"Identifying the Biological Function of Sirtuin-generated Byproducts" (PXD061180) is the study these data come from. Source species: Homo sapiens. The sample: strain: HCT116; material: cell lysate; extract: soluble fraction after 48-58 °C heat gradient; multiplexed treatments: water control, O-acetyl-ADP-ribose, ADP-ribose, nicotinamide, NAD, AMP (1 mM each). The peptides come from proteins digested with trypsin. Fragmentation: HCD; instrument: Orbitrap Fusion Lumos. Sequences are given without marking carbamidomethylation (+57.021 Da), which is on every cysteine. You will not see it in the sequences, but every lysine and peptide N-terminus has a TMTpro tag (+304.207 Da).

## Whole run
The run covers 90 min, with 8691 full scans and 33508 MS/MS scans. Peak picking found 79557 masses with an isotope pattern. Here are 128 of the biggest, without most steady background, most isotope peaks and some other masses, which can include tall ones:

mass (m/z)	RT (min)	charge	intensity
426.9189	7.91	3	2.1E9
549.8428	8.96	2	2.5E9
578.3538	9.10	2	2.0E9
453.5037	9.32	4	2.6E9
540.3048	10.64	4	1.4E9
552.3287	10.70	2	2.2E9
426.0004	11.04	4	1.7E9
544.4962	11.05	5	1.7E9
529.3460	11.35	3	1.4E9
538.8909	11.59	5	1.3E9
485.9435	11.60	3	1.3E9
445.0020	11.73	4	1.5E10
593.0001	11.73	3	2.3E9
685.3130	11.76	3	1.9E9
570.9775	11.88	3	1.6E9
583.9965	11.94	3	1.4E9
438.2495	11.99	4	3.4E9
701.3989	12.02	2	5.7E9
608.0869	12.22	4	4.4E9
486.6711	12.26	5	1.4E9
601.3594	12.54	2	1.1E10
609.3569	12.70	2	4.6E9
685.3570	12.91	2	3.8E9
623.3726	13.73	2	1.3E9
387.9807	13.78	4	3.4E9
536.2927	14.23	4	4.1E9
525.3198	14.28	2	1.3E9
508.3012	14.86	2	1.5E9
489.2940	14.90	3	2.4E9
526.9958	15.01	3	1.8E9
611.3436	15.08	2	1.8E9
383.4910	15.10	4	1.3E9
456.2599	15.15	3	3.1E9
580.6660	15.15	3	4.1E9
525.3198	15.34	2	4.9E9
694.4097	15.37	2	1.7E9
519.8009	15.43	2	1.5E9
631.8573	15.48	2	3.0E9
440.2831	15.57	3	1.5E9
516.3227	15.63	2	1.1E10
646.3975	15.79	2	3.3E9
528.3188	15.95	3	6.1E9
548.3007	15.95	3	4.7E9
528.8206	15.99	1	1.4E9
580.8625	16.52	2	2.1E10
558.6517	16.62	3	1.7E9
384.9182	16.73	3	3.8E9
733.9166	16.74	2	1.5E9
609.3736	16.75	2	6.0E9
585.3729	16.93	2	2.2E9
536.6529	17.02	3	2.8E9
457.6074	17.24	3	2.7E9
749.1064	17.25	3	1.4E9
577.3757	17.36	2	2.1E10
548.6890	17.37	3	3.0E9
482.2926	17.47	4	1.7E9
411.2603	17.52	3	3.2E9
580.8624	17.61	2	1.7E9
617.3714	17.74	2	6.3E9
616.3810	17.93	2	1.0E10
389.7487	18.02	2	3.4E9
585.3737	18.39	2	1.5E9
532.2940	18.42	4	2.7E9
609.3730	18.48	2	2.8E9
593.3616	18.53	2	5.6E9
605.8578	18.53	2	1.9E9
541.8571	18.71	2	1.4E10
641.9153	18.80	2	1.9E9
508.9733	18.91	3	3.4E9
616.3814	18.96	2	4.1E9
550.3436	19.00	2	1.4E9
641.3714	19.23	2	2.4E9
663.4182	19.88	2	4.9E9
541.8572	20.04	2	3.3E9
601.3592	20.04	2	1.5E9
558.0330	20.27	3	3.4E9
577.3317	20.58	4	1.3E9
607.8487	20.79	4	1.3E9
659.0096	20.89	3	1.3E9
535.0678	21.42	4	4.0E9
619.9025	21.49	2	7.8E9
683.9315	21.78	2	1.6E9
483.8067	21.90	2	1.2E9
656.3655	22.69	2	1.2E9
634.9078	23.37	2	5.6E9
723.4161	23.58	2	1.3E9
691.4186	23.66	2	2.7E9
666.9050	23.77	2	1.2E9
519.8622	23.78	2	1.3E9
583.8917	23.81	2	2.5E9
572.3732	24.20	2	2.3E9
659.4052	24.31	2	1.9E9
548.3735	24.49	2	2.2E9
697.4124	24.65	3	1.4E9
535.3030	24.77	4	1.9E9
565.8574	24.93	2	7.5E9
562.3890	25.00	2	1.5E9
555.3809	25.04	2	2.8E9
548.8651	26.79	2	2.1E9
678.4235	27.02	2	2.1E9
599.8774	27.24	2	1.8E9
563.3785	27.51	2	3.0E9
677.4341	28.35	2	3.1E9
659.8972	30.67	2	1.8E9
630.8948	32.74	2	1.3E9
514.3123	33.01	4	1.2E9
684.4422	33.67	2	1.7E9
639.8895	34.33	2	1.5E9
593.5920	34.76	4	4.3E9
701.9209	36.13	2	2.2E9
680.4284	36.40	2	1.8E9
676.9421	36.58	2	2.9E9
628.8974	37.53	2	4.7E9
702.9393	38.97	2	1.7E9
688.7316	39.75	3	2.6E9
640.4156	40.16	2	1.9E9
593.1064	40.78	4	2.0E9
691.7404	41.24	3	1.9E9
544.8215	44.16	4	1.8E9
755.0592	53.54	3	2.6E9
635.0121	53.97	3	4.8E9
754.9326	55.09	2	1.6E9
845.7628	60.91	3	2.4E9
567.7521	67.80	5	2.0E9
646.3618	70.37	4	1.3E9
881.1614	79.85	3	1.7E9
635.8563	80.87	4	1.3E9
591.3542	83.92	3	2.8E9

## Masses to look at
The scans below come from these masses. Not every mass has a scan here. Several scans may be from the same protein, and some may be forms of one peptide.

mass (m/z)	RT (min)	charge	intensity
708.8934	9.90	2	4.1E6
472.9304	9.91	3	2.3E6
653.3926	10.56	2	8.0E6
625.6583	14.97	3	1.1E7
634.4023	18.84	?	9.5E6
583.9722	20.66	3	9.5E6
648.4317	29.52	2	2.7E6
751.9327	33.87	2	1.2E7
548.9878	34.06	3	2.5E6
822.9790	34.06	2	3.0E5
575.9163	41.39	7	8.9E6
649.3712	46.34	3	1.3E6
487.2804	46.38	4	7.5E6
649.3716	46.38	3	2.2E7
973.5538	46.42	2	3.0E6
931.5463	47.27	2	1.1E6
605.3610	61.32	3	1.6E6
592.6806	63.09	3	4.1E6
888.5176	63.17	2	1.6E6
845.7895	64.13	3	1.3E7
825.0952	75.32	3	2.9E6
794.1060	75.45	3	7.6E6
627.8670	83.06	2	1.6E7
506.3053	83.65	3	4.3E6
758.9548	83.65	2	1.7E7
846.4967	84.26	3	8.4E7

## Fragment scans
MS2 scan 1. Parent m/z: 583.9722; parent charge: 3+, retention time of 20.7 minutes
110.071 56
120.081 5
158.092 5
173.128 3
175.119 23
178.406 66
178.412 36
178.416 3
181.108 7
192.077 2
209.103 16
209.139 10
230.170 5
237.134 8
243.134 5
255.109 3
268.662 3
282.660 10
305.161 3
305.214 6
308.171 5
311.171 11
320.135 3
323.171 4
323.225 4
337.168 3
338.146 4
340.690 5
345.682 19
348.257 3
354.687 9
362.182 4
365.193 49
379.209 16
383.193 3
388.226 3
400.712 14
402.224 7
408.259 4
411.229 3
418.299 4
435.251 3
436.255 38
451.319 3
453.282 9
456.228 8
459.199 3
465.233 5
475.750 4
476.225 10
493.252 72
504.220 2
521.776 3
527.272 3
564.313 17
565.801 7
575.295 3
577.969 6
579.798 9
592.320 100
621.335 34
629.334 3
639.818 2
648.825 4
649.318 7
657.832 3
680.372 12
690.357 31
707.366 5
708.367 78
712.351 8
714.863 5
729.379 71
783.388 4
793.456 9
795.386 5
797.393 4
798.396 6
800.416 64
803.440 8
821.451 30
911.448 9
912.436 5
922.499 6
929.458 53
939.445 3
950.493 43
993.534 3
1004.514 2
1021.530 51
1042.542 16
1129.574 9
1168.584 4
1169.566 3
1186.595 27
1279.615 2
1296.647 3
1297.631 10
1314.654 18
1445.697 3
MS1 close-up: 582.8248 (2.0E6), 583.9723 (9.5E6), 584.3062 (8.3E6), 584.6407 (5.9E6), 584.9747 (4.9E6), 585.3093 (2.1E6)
Interpreted peaks:
592.320 → y5+
708.367 → b4+
493.252 → y4+
729.379 → y6+
800.416 → y7+
110.071 → immonium H
929.458 → y8+
1021.530 → b7+
365.193 → y6++
950.493 → b6+
436.255 → b1+
621.335 → b3+
690.357 → b4-H2O+
821.451 → b5+
1186.595 → y11+
175.119 → y1+
1314.654 → y12+
564.313 → b2+
379.209 → y3+
1042.542 → y9+
209.103 → internal-AH
400.712 → y7++
680.372 → a4+
1297.631 → y12-NH3+
476.225 → y4-NH3+
209.139 → internal-HV-CO
579.798 → b8++
793.456 → a5+
1129.574 → y10+
911.448 → y8-H2O+
456.228 → y8-H2O++
803.440 → b5-H2O+
237.134 → internal-HV
712.351 → y6-NH3+
649.318 → y12-NH3++
181.108 → internal-AH-CO
922.499 → a6+
305.214 → cleaved tag
577.969 → parent-H2O+++
465.233 → y8++
158.092 → y1-NH3+
120.081 → immonium F
243.134 → internal-LE
308.171 → internal-AHV
714.863 → b11++
912.436 → y8-NH3+
783.388 → y7-NH3+
648.825 → y12-H2O++
338.146 → internal-EAH
362.182 → y3-NH3+
1168.584 → y11-H2O+
408.259 → a1+
320.135 → internal-EAH-H2O
657.832 → y12++
629.334 → b9++
521.776 → y9++
993.534 → a7+
1169.566 → y11-NH3+
575.295 → y5-NH3+
305.161 → y2-NH3+
1296.647 → y12-H2O+
Top hit: MQGSLEAHVNGFR (99%)

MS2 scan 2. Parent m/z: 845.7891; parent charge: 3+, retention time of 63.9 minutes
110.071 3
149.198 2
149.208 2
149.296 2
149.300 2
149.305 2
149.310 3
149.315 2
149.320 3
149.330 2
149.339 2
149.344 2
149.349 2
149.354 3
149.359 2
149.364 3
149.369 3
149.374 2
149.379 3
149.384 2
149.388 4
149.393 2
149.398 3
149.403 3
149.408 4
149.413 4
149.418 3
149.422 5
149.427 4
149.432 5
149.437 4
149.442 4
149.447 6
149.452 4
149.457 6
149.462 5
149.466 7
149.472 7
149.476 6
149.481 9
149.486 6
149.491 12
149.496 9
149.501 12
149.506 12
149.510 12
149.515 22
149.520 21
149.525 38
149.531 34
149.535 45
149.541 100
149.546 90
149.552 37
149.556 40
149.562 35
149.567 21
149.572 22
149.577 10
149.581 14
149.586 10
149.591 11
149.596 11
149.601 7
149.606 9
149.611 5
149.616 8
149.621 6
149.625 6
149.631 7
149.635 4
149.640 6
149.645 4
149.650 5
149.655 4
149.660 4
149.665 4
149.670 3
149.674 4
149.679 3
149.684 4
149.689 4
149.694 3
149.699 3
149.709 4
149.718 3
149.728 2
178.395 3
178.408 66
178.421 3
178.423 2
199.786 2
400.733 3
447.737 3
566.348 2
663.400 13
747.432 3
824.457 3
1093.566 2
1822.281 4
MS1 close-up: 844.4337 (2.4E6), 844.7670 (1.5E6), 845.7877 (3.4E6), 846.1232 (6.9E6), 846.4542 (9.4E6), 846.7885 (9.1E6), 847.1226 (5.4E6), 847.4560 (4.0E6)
Interpreted peaks:
663.400 → y3+
110.071 → immonium H
747.432 → b4+
824.457 → parent-CH4SO+++
400.733 → y4++
566.348 → y2+
1093.566 → b7+
Top hit: TNQVM(ox)AQIELWTHPDK (25%)

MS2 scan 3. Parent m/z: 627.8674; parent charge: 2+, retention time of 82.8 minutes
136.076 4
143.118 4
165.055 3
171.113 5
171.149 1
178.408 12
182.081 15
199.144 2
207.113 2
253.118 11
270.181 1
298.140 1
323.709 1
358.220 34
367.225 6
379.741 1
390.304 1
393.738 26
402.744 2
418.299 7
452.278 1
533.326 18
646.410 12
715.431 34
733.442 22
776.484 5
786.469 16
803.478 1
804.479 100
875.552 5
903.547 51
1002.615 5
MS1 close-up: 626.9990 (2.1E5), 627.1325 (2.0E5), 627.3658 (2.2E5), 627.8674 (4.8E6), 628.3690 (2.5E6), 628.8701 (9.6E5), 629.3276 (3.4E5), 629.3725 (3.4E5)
Interpreted peaks:
804.479 → b5+
903.547 → b6+
715.431 → b4-H2O+
733.442 → b4+
533.326 → b2+
786.469 → b5-H2O+
182.081 → y1+
646.410 → b3+
253.118 → y2+
418.299 → b1+
776.484 → a5+
171.113 → internal-AV
1002.615 → b7+
875.552 → a6+
143.118 → internal-AV-CO
136.076 → immonium Y
199.144 → internal-VV
171.149 → internal-VV-CO
270.181 → internal-AVV
390.304 → a1+
Top hit: IDISAVVAY (99%)

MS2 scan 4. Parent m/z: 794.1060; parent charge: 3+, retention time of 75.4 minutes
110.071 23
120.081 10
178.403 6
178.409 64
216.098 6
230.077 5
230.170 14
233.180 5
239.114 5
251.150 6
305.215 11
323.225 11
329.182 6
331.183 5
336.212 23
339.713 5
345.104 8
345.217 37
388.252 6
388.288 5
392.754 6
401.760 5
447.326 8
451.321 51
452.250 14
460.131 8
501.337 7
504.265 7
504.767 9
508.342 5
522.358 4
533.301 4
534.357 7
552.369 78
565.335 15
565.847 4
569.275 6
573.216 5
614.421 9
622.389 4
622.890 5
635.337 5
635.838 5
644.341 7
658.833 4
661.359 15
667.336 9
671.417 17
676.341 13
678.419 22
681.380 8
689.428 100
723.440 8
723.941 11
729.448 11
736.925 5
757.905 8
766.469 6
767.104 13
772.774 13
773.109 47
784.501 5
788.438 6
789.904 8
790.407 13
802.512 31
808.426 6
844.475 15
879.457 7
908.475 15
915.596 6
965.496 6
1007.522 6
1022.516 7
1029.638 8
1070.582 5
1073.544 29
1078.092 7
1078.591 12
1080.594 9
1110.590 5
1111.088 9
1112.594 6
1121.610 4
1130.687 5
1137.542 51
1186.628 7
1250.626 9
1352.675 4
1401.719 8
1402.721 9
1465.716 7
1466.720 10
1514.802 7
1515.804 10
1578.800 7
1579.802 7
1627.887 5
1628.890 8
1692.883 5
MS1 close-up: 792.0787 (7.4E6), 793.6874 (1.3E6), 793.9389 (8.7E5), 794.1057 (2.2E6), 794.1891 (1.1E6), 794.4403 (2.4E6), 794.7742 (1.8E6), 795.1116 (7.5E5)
Interpreted peaks:
689.428 → y3+
552.369 → y2+
1137.542 → b8+
451.321 → y1+
345.217 → y3++
802.512 → y4+
1073.544 → b8-CH4SO+
110.071 → immonium H
336.212 → y3-H2O++
678.419 → b3+
671.417 → y3-H2O+
565.335 → b2+
908.475 → b5+
844.475 → b5-CH4SO+
452.250 → b1+
772.774 → parent-CH4SO+++
305.215 → cleaved tag
729.448 → b4-CH4SO+
1466.720 → b11+ 13C
1515.804 → b12-CH4SO+ 13C
614.421 → b3-CH4SO+
1402.721 → b11-CH4SO+ 13C
1250.626 → b9+
1401.719 → b11-CH4SO+
1628.890 → b13-CH4SO+ 13C
345.104 → internal-DDGG
1029.638 → y6+
1579.802 → b12+ 13C
1022.516 → b7+
1514.802 → b12-CH4SO+
1578.800 → b12+
1465.716 → b11+
501.337 → b2-CH4SO+
534.357 → y2-H2O+
1186.628 → b9-CH4SO+
788.438 → parent-NH3+++
216.098 → internal-TN
915.596 → y5+
329.182 → internal-LTN
965.496 → b6+
392.754 → y4-H2O++
251.150 → internal-IH
1627.887 → b13-CH4SO+
239.114 → internal-HT
401.760 → y4++
230.077 → internal-DGG
1130.687 → y7+
736.925 → y11++
622.890 → y8++ 13C
784.501 → y4-H2O+
565.847 → y7++
622.389 → y8++
Top hit: M(ox)ILDDGGDLTNLIHTK (99%)

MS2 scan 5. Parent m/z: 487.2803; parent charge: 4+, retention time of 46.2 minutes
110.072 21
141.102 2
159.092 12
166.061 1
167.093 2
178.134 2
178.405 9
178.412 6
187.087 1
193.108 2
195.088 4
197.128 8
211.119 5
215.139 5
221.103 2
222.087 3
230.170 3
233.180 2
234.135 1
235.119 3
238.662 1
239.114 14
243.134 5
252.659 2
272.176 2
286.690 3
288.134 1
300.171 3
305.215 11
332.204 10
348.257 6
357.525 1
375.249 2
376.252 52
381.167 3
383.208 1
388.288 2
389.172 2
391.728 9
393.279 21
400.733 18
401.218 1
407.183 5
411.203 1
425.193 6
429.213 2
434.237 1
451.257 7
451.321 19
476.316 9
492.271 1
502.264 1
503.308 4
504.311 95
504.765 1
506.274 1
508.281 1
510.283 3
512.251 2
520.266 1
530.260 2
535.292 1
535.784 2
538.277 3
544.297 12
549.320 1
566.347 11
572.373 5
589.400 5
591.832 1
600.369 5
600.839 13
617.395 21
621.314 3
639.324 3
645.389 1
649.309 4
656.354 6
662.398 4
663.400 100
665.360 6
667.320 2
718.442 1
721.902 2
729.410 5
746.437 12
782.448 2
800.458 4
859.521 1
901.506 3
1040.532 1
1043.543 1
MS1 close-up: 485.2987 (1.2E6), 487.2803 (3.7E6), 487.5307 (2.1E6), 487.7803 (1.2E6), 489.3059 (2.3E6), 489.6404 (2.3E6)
Interpreted peaks:
663.400 → y3+
504.311 → b2+
376.252 → b1+
110.072 → immonium H
617.395 → b3+
451.321 → y1+
400.733 → y4++
239.114 → internal-TH
600.839 → y7++
159.092 → immonium W
746.437 → b4+
544.297 → y6++
305.215 → cleaved tag
566.347 → y2+
332.204 → y3++
391.728 → y4-H2O++
476.316 → a2+
451.257 → y5++
665.360 → y8++
656.354 → y8-H2O++
348.257 → a1+
425.193 → internal-WTH
211.119 → internal-TH-CO
729.410 → b4-NH3+
243.134 → internal-IE
600.369 → b3-NH3+
215.139 → internal-IE-CO
407.183 → internal-WTH-H2O
589.400 → a3+
800.458 → y4+
300.171 → internal-LW
901.506 → y5+
538.277 → internal-LWTH
235.119 → internal-HP
782.448 → y4-H2O+
221.103 → internal-TH-H2O
530.260 → internal-ELWT
721.902 → y9++
535.784 → y6-NH3++
272.176 → internal-LW-CO
429.213 → internal-ELW
288.134 → internal-WT
859.521 → b5+
549.320 → y2-NH3+
411.203 → internal-ELW-H2O
718.442 → a4+
645.389 → y3-H2O+
401.218 → internal-LWT
383.208 → internal-LWT-H2O
535.292 → y6-H2O++
591.832 → y7-H2O++
Top hit: AQIELWTHPDK (99%)

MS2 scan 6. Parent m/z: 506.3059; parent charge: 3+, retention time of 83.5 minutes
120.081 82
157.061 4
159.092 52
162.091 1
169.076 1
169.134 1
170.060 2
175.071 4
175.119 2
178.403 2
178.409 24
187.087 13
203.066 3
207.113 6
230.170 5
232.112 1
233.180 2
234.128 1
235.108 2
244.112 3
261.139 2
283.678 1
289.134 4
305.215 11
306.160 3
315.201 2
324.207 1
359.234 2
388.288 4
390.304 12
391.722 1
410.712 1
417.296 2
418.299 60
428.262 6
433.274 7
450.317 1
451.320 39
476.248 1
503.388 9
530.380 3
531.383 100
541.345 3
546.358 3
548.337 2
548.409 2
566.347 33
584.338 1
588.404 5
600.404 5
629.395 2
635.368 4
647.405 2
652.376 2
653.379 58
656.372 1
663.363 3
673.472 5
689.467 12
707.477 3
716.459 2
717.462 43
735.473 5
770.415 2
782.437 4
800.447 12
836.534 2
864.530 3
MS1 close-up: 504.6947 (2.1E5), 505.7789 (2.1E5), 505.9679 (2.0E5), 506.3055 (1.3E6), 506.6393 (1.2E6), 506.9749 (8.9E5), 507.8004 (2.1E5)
Interpreted peaks:
531.383 → b2+
120.081 → immonium F
418.299 → b1+
653.379 → y3+
159.092 → immonium W
717.462 → b3+
451.320 → y1+
566.347 → y2+
689.467 → a3+
390.304 → a1+
800.447 → y4+
305.215 → cleaved tag
503.388 → a2+
207.113 → internal-FS-CO
635.368 → y3-H2O+
175.071 → internal-SD-CO
782.437 → y4-H2O+
864.530 → b4+
203.066 → internal-SD
235.108 → internal-FS
836.534 → a4+
548.337 → y2-H2O+
283.678 → y2++
391.722 → y4-H2O++
Top hit: LIWFSDK (99%)

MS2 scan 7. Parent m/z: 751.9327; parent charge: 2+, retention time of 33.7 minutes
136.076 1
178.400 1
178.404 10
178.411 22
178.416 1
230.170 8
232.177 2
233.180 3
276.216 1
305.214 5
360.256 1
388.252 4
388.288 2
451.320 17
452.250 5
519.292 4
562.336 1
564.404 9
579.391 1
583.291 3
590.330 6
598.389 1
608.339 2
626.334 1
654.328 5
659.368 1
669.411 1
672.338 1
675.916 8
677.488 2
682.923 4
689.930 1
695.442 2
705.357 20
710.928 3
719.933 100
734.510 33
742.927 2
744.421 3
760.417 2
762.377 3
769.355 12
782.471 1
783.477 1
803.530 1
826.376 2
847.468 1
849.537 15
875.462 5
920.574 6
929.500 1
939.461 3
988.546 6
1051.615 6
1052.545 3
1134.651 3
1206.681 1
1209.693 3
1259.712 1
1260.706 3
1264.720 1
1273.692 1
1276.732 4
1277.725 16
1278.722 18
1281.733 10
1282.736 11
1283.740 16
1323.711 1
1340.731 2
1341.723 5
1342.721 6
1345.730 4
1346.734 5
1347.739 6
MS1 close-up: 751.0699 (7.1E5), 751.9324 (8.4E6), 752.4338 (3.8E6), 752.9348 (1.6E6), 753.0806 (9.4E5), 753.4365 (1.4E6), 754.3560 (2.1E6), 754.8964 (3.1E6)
Interpreted peaks:
719.933 → parent-CH4SO++
734.510 → y4+
705.357 → b4-CH4SO+
451.320 → y1+
849.537 → y5+
769.355 → b4+
564.404 → y2+
1051.615 → y7+
590.330 → b3-CH4SO+
988.546 → b7-CH4SO+
920.574 → y6+
452.250 → b1+
875.462 → b6-CH4SO+
654.328 → b3+
305.214 → cleaved tag
519.292 → b2-CH4SO+
583.291 → b2+
939.461 → b6+
1052.545 → b7+
762.377 → b5-CH4SO+
677.488 → y3+
826.376 → b5+
742.927 → parent-H2O++
626.334 → a3+
Top hit: M(ox)MAN(deam)GILK (99%)

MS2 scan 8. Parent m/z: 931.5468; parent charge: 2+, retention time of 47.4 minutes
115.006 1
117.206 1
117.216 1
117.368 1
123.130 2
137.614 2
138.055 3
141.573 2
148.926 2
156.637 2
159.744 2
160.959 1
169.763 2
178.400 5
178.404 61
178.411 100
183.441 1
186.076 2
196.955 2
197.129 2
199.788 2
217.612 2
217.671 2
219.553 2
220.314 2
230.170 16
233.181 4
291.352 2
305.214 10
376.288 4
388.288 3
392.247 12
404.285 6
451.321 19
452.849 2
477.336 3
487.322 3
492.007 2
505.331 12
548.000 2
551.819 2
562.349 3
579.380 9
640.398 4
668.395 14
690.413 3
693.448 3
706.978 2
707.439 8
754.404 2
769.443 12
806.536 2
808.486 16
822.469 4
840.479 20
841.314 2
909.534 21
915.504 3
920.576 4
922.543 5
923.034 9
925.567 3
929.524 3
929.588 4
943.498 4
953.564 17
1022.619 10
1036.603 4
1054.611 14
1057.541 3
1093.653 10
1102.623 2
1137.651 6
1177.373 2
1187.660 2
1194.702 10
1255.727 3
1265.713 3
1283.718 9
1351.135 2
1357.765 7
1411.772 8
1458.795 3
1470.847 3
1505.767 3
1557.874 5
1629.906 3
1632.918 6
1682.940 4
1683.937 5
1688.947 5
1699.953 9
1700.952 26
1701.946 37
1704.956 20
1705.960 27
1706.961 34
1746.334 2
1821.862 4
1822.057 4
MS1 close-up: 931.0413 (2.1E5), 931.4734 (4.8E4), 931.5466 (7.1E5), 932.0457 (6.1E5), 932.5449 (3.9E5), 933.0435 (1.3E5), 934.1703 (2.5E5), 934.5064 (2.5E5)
Interpreted peaks:
909.534 → y5+
840.479 → b5+
451.321 → y1+
953.564 → b6+
808.486 → y4+
1054.611 → b7+
668.395 → b3+
769.443 → b4+
505.331 → b2+
392.247 → b1+
1194.702 → y8+
305.214 → cleaved tag
1022.619 → y6+
1093.653 → y7+
579.380 → y2+
923.034 → parent-NH3++
1283.718 → b9+
1411.772 → b10+
707.439 → y3+
1357.765 → y9+
1137.651 → b8-H2O+
922.543 → parent-H2O++
822.469 → b5-H2O+
640.398 → a3+
1036.603 → b7-H2O+
1265.713 → b9-H2O+
925.567 → a6+
477.336 → a2+
690.413 → y3-NH3+
487.322 → b2-H2O+
562.349 → y2-NH3+
1470.847 → y10+
1255.727 → a9+
Top hit: SLYTALTTQQK (99%)

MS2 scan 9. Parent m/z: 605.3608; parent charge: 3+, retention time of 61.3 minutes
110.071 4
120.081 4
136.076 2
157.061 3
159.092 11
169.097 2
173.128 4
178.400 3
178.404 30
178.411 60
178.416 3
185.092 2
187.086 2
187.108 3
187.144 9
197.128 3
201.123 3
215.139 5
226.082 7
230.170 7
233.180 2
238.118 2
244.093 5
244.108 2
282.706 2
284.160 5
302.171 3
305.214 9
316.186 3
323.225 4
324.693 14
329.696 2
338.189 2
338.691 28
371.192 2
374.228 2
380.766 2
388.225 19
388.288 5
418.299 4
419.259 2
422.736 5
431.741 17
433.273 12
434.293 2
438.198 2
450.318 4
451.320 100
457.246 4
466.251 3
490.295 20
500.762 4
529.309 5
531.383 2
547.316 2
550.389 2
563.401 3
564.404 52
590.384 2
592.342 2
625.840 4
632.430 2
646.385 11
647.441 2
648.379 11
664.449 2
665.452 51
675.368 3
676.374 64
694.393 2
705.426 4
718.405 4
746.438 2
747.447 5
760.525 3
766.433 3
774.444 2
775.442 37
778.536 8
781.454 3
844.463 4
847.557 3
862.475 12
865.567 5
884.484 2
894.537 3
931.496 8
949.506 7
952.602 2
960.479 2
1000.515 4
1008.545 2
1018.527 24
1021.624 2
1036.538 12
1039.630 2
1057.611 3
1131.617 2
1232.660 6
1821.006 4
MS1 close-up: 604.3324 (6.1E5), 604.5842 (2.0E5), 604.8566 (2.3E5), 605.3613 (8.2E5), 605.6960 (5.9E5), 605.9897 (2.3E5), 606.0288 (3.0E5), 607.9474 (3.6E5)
Interpreted peaks:
451.320 → y1+
676.374 → b3+
564.404 → y2+
665.452 → y3+
775.442 → b4+
1018.527 → b7-H2O+
490.295 → b2+
1036.538 → b7+
862.475 → b5+
433.273 → b1+
159.092 → immonium W
648.379 → a3+
305.214 → cleaved tag
187.144 → internal-LT-CO
778.536 → y4+
931.496 → b6-H2O+
949.506 → b6+
1232.660 → b9-H2O+
865.567 → y5+
215.139 → internal-LT
747.447 → a4+
284.160 → internal-SLT-H2O
844.463 → b5-H2O+
173.128 → internal-SL-CO
187.108 → internal-VS
847.557 → y5-H2O+
302.171 → internal-SLT
201.123 → internal-SL
197.128 → internal-LT-H2O
760.525 → y4-H2O+
1008.545 → a7+
1021.624 → y7-H2O+
169.097 → internal-VS-H2O
282.706 → y2++
1131.617 → b8-H2O+
952.602 → y6+
647.441 → y3-H2O+
1039.630 → y7+
380.766 → y4-H2O++
244.108 → internal-GW
434.293 → y1-NH3+
Top hit: QGWVSSSLTLK (99%)

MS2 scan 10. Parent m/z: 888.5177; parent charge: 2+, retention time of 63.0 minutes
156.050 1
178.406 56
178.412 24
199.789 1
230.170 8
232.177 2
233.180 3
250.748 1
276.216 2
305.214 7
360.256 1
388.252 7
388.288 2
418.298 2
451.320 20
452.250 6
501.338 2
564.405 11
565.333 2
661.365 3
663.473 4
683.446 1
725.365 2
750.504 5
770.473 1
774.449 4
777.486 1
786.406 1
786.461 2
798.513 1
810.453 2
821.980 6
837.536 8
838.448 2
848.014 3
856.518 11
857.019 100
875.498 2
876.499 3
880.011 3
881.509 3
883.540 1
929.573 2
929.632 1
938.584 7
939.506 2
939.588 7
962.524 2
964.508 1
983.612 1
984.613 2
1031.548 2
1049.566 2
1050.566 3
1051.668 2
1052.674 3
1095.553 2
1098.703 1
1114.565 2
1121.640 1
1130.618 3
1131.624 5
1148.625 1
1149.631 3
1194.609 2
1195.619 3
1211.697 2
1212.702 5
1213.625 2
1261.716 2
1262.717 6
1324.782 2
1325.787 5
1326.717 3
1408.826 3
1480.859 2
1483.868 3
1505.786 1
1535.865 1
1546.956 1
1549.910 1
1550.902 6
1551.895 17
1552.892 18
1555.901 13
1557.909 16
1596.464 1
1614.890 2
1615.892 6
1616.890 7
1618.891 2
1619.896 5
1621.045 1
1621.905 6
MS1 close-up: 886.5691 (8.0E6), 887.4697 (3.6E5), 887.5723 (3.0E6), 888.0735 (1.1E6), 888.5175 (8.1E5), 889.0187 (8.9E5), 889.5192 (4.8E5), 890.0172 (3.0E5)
Interpreted peaks:
451.320 → y1+
856.518 → parent-CH4SO++
564.405 → y2+
837.536 → y5+
305.214 → cleaved tag
939.588 → y6+ 13C
938.584 → y6+
452.250 → b1+
750.504 → y4+
663.473 → y3+
774.449 → b4-CH4SO+
661.365 → b3-CH4SO+
880.011 → parent-NH3++
565.333 → b2+
725.365 → b3+
962.524 → b6-CH4SO+
838.448 → b4+
1324.782 → y9+
1261.716 → b9-CH4SO+
1049.566 → b7-CH4SO+
1211.697 → y8+
810.453 → a4+
1194.609 → b8-H2O+
1095.553 → b7-H2O+
875.498 → b5-CH4SO+
1051.668 → y7+
501.338 → b2-CH4SO+
1148.625 → b8-CH4SO+
Top hit: M(ox)LCLTSSVLK (99%)

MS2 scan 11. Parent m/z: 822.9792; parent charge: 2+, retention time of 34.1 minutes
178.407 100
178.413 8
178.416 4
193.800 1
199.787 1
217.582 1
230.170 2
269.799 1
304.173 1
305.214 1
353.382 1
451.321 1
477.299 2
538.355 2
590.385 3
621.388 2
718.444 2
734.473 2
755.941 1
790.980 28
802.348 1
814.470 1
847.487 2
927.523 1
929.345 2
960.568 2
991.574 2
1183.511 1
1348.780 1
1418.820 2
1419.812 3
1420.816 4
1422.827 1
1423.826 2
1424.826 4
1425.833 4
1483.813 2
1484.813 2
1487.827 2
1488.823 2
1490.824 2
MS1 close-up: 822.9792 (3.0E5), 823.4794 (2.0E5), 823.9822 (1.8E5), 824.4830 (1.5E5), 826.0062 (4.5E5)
Interpreted peaks:
790.980 → parent-CH4SO++
590.385 → b3+
960.568 → b6+
718.444 → b4+
847.487 → b5+
621.388 → y3-CH4SO+
991.574 → y6-CH4SO+
477.299 → b2+
538.355 → y2+
734.473 → y4-CH4SO+
814.470 → parent-NH3++
451.321 → y1+
305.214 → cleaved tag
927.523 → y5+
Top hit: TAIQELM(ox)SK (90%)

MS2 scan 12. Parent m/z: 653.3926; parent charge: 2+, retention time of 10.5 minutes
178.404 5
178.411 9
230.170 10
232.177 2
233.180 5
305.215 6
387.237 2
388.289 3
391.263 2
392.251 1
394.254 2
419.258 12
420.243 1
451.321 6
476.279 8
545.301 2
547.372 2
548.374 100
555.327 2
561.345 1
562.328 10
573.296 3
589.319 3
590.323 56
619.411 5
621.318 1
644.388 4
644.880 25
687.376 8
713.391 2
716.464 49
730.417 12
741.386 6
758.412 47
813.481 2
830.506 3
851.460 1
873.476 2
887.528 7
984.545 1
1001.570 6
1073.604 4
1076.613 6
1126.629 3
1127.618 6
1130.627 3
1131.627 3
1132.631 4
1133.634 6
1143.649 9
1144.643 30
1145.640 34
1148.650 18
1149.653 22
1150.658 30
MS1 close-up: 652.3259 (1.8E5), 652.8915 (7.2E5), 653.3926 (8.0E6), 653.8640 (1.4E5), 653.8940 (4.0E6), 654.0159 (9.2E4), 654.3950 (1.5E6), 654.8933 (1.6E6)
Interpreted peaks:
548.374 → y2+
590.323 → b3+
716.464 → y4+
758.412 → b5+
644.880 → parent-NH3++
730.417 → a5+
419.258 → b1+
562.328 → a3+
476.279 → b2+
687.376 → b4+
887.528 → y6+
305.215 → cleaved tag
741.386 → b5-NH3+
451.321 → y1+
619.411 → y3+
644.388 → parent-H2O++
830.506 → y5+
573.296 → b3-NH3+
813.481 → y5-NH3+
391.263 → a1+
Top hit: NGNPAPK (99%)

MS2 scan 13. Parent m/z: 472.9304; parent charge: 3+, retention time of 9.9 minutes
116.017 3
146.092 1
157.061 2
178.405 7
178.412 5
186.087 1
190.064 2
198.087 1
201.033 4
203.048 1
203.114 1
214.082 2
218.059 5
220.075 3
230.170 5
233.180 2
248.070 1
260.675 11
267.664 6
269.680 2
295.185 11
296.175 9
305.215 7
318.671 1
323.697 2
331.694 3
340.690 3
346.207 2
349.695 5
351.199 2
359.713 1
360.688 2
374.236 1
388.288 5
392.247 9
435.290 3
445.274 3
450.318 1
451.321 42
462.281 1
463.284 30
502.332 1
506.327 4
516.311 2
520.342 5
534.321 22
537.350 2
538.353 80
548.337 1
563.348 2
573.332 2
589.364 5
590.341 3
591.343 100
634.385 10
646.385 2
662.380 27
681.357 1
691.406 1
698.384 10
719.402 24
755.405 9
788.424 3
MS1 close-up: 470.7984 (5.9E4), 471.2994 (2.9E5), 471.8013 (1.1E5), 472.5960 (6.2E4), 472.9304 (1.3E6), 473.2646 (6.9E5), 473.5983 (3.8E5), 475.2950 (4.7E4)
Interpreted peaks:
591.343 → b4+
538.353 → y2+
451.321 → y1+
463.284 → b2+
662.380 → b5+
719.402 → b6+
534.321 → b3+
260.675 → y2-H2O++
698.384 → y3+
634.385 → a5+
392.247 → b1+
755.405 → y4+
305.215 → cleaved tag
218.059 → internal-GC
520.342 → y2-H2O+
349.695 → y3++
506.327 → a3+
220.075 → internal-CS-CO
435.290 → a2+
445.274 → b2-H2O+
340.690 → y3-H2O++
573.332 → b4-H2O+
190.064 → internal-GC-CO
563.348 → a4+
269.680 → y2++
516.311 → b3-H2O+
691.406 → a6+
248.070 → internal-CS
186.087 → internal-GAG
681.357 → y3-NH3+
Top hit: SAAGAGCSK (99%)

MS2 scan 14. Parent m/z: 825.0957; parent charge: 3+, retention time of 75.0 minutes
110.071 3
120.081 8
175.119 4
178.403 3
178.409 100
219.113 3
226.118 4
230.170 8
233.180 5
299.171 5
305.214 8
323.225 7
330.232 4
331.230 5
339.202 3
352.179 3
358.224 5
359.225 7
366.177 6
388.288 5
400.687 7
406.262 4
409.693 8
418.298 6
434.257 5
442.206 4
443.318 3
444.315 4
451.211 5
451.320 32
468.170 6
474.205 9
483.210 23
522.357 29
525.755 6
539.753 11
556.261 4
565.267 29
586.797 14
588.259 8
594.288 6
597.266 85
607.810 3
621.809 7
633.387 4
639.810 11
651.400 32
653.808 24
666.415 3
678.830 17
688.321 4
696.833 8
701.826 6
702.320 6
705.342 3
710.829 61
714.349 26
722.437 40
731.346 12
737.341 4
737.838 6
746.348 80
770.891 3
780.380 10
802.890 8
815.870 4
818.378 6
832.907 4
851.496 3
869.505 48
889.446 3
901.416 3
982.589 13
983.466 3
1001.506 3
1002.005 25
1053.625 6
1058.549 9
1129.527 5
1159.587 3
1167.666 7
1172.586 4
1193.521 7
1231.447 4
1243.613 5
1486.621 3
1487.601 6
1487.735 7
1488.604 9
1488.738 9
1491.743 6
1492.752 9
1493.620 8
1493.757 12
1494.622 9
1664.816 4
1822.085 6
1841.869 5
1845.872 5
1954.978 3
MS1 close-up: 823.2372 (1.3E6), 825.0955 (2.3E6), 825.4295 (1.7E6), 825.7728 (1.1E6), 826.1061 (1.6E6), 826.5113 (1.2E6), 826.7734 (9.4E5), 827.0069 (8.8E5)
Interpreted peaks:
597.266 → b7++
746.348 → b10++
710.829 → b9++
869.505 → y5+
722.437 → y4+
451.320 → y1+
651.400 → y3+
522.357 → y2+
653.808 → b8++
483.210 → b5++
982.589 → y6+
731.346 → b3+
539.753 → b6++
474.205 → b5-H2O++
305.214 → cleaved tag
802.890 → b11++
409.693 → b4++
120.081 → immonium F
588.259 → b7-H2O++
1167.666 → y8+
400.687 → b4-H2O++
1193.521 → b7+
737.838 → b10-NH3++
702.320 → b9-NH3++
366.177 → b3++
1053.625 → y7+
594.288 → b2+
818.378 → b4+
701.826 → b9-H2O++
434.257 → b1+
1129.527 → b7-CH4SO+
299.171 → internal-INA
737.341 → b10-H2O++
406.262 → a1+
633.387 → y3-H2O+
851.496 → y5-H2O+
110.071 → immonium H
901.416 → b5-CH4SO+
219.113 → internal-FA
Top hit: ECHSM(ox)LDINALFAEAK (99%)

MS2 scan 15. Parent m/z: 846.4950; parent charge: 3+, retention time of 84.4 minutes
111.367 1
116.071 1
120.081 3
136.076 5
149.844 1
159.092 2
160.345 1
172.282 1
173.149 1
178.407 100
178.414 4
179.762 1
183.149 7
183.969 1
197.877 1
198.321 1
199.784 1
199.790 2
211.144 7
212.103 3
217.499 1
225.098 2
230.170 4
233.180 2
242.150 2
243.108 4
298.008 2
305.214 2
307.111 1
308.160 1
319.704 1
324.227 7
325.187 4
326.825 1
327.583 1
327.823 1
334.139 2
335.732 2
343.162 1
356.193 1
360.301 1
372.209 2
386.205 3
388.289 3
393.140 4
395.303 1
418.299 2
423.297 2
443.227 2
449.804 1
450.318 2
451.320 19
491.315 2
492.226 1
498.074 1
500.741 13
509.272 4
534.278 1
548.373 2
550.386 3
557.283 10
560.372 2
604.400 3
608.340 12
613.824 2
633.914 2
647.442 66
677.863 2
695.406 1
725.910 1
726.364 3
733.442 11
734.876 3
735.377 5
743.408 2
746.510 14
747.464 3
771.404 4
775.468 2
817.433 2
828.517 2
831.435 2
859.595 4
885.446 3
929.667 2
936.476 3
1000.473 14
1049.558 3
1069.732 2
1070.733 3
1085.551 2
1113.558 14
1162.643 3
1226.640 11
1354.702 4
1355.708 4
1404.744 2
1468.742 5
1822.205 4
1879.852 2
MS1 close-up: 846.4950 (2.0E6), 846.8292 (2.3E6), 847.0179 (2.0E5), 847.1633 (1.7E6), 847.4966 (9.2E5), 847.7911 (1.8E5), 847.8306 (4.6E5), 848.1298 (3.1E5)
Interpreted peaks:
647.442 → y3+
451.320 → y1+
1000.473 → b6+
1113.558 → b7+
746.510 → y4+
608.340 → b3+
1226.640 → b8+
324.227 → y3++
136.076 → immonium Y
1468.742 → b10+
771.404 → b4+
859.595 → y5+
1355.708 → b9+ 13C
509.272 → b2+
325.187 → internal-NPL
1354.702 → b9+
393.140 → internal-YND
550.386 → y2+
936.476 → b6-CH4SO+
1049.558 → b7-CH4SO+
1162.643 → b8-CH4SO+
885.446 → b5+
423.297 → internal-PLLV
1069.732 → y7+
743.408 → a4+
1404.744 → b10-CH4SO+
305.214 → cleaved tag
356.193 → internal-LQN
343.162 → internal-NDL
Top hit: GM(ox)VYNDLLQNPLLVPVK (99%)

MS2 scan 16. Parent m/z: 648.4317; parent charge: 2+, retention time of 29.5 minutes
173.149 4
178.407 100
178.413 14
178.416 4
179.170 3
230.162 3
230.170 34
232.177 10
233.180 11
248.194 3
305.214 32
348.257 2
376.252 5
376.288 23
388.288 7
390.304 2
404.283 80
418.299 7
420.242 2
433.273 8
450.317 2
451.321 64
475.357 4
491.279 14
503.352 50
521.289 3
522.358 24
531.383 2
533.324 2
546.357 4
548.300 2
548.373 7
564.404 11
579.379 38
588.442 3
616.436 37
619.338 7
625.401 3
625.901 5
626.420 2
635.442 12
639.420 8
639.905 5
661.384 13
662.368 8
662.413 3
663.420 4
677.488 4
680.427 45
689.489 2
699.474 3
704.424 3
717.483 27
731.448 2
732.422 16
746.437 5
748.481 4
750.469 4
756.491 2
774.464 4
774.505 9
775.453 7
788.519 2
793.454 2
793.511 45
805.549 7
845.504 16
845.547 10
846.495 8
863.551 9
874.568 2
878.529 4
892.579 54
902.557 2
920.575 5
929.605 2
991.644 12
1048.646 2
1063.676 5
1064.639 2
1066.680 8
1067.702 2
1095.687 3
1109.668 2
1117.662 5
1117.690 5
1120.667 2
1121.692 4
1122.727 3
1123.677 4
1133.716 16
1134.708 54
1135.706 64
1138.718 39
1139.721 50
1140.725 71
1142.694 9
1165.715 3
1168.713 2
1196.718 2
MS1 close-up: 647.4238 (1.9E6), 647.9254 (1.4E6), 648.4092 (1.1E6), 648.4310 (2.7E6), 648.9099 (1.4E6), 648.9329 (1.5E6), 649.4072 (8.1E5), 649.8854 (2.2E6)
Interpreted peaks:
404.283 → b1+
451.321 → y1+
892.579 → y6+
503.352 → b2+
793.511 → y5+
680.427 → y4+
579.379 → y3+
616.436 → b3+
305.214 → cleaved tag
717.483 → b4+
522.358 → y2+
376.288 → a1+
845.547 → b6+
774.505 → b5+
639.420 → parent-H2O++
475.357 → a2+
662.413 → y4-H2O+
699.474 → b4-H2O+
588.442 → a3+
689.489 → a4+
756.491 → b5-H2O+
874.568 → y6-H2O+
Top hit: VVLTGAK (98%)

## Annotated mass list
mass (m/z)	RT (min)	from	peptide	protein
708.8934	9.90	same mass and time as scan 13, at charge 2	SAAGAGCSK	MRM3
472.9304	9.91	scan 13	SAAGAGCSK	MRM3
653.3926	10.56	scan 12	NGNPAPK	BCAM
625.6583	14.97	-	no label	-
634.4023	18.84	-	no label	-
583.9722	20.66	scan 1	MQGSLEAHVNGFR	SUPT16H
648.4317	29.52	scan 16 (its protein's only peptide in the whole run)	VVLTGAK	TBP (or a close relative) (rests on one peptide)
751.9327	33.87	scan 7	M(ox)MAN(deam)GILK	AHCY
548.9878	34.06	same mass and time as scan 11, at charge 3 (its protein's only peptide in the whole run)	TAIQELM(ox)SK	HOOK1 (or a close relative) (rests on one peptide)
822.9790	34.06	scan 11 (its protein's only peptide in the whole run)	TAIQELM(ox)SK	HOOK1 (or a close relative) (rests on one peptide)
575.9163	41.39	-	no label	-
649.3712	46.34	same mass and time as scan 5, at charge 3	AQIELWTHPDK	AHCY
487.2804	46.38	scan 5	AQIELWTHPDK	AHCY
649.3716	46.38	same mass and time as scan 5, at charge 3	AQIELWTHPDK	AHCY
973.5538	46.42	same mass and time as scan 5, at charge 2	AQIELWTHPDK	AHCY
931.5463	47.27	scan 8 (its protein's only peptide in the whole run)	SLYTALTTQQK	LYPLA1 (rests on one peptide)
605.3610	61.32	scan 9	QGWVSSSLTLK	BCAM
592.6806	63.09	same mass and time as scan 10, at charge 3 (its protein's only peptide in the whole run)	M(ox)LCLTSSVLK	SPR (rests on one peptide)
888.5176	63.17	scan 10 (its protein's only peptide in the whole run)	M(ox)LCLTSSVLK	SPR (rests on one peptide)
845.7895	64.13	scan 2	TNQVM(ox)AQIELWTHPDK (only a guess)	AHCY, if the peptide is right
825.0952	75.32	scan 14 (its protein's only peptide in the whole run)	ECHSM(ox)LDINALFAEAK	BLOC1S6 (rests on one peptide)
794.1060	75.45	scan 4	M(ox)ILDDGGDLTNLIHTK	AHCY
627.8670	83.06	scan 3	IDISAVVAY	SUPT16H
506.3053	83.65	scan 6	LIWFSDK	HERC4
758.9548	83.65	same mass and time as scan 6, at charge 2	LIWFSDK	HERC4
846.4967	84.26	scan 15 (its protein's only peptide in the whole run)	GM(ox)VYNDLLQNPLLVPVK	BOP1 (rests on one peptide)

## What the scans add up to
- Scans 1 and 3: 2 peptides of FACT complex subunit SPT16 (SUPT16H, Q9Y5B9). These scans cover residues 162-170 and 676-688 of its 1047 residues.
- Scans 4, 5 and 7: 3 peptides of Adenosylhomocysteinase (AHCY, P23526). These scans cover residues 127-142, 167-174 and 368-378 of its 432 residues. Scan 2 may belong here too.
- Scans 9 and 12: 2 peptides of Basal cell adhesion molecule (BCAM, P50895). These scans cover residues 176-182 and 500-510 of its 628 residues.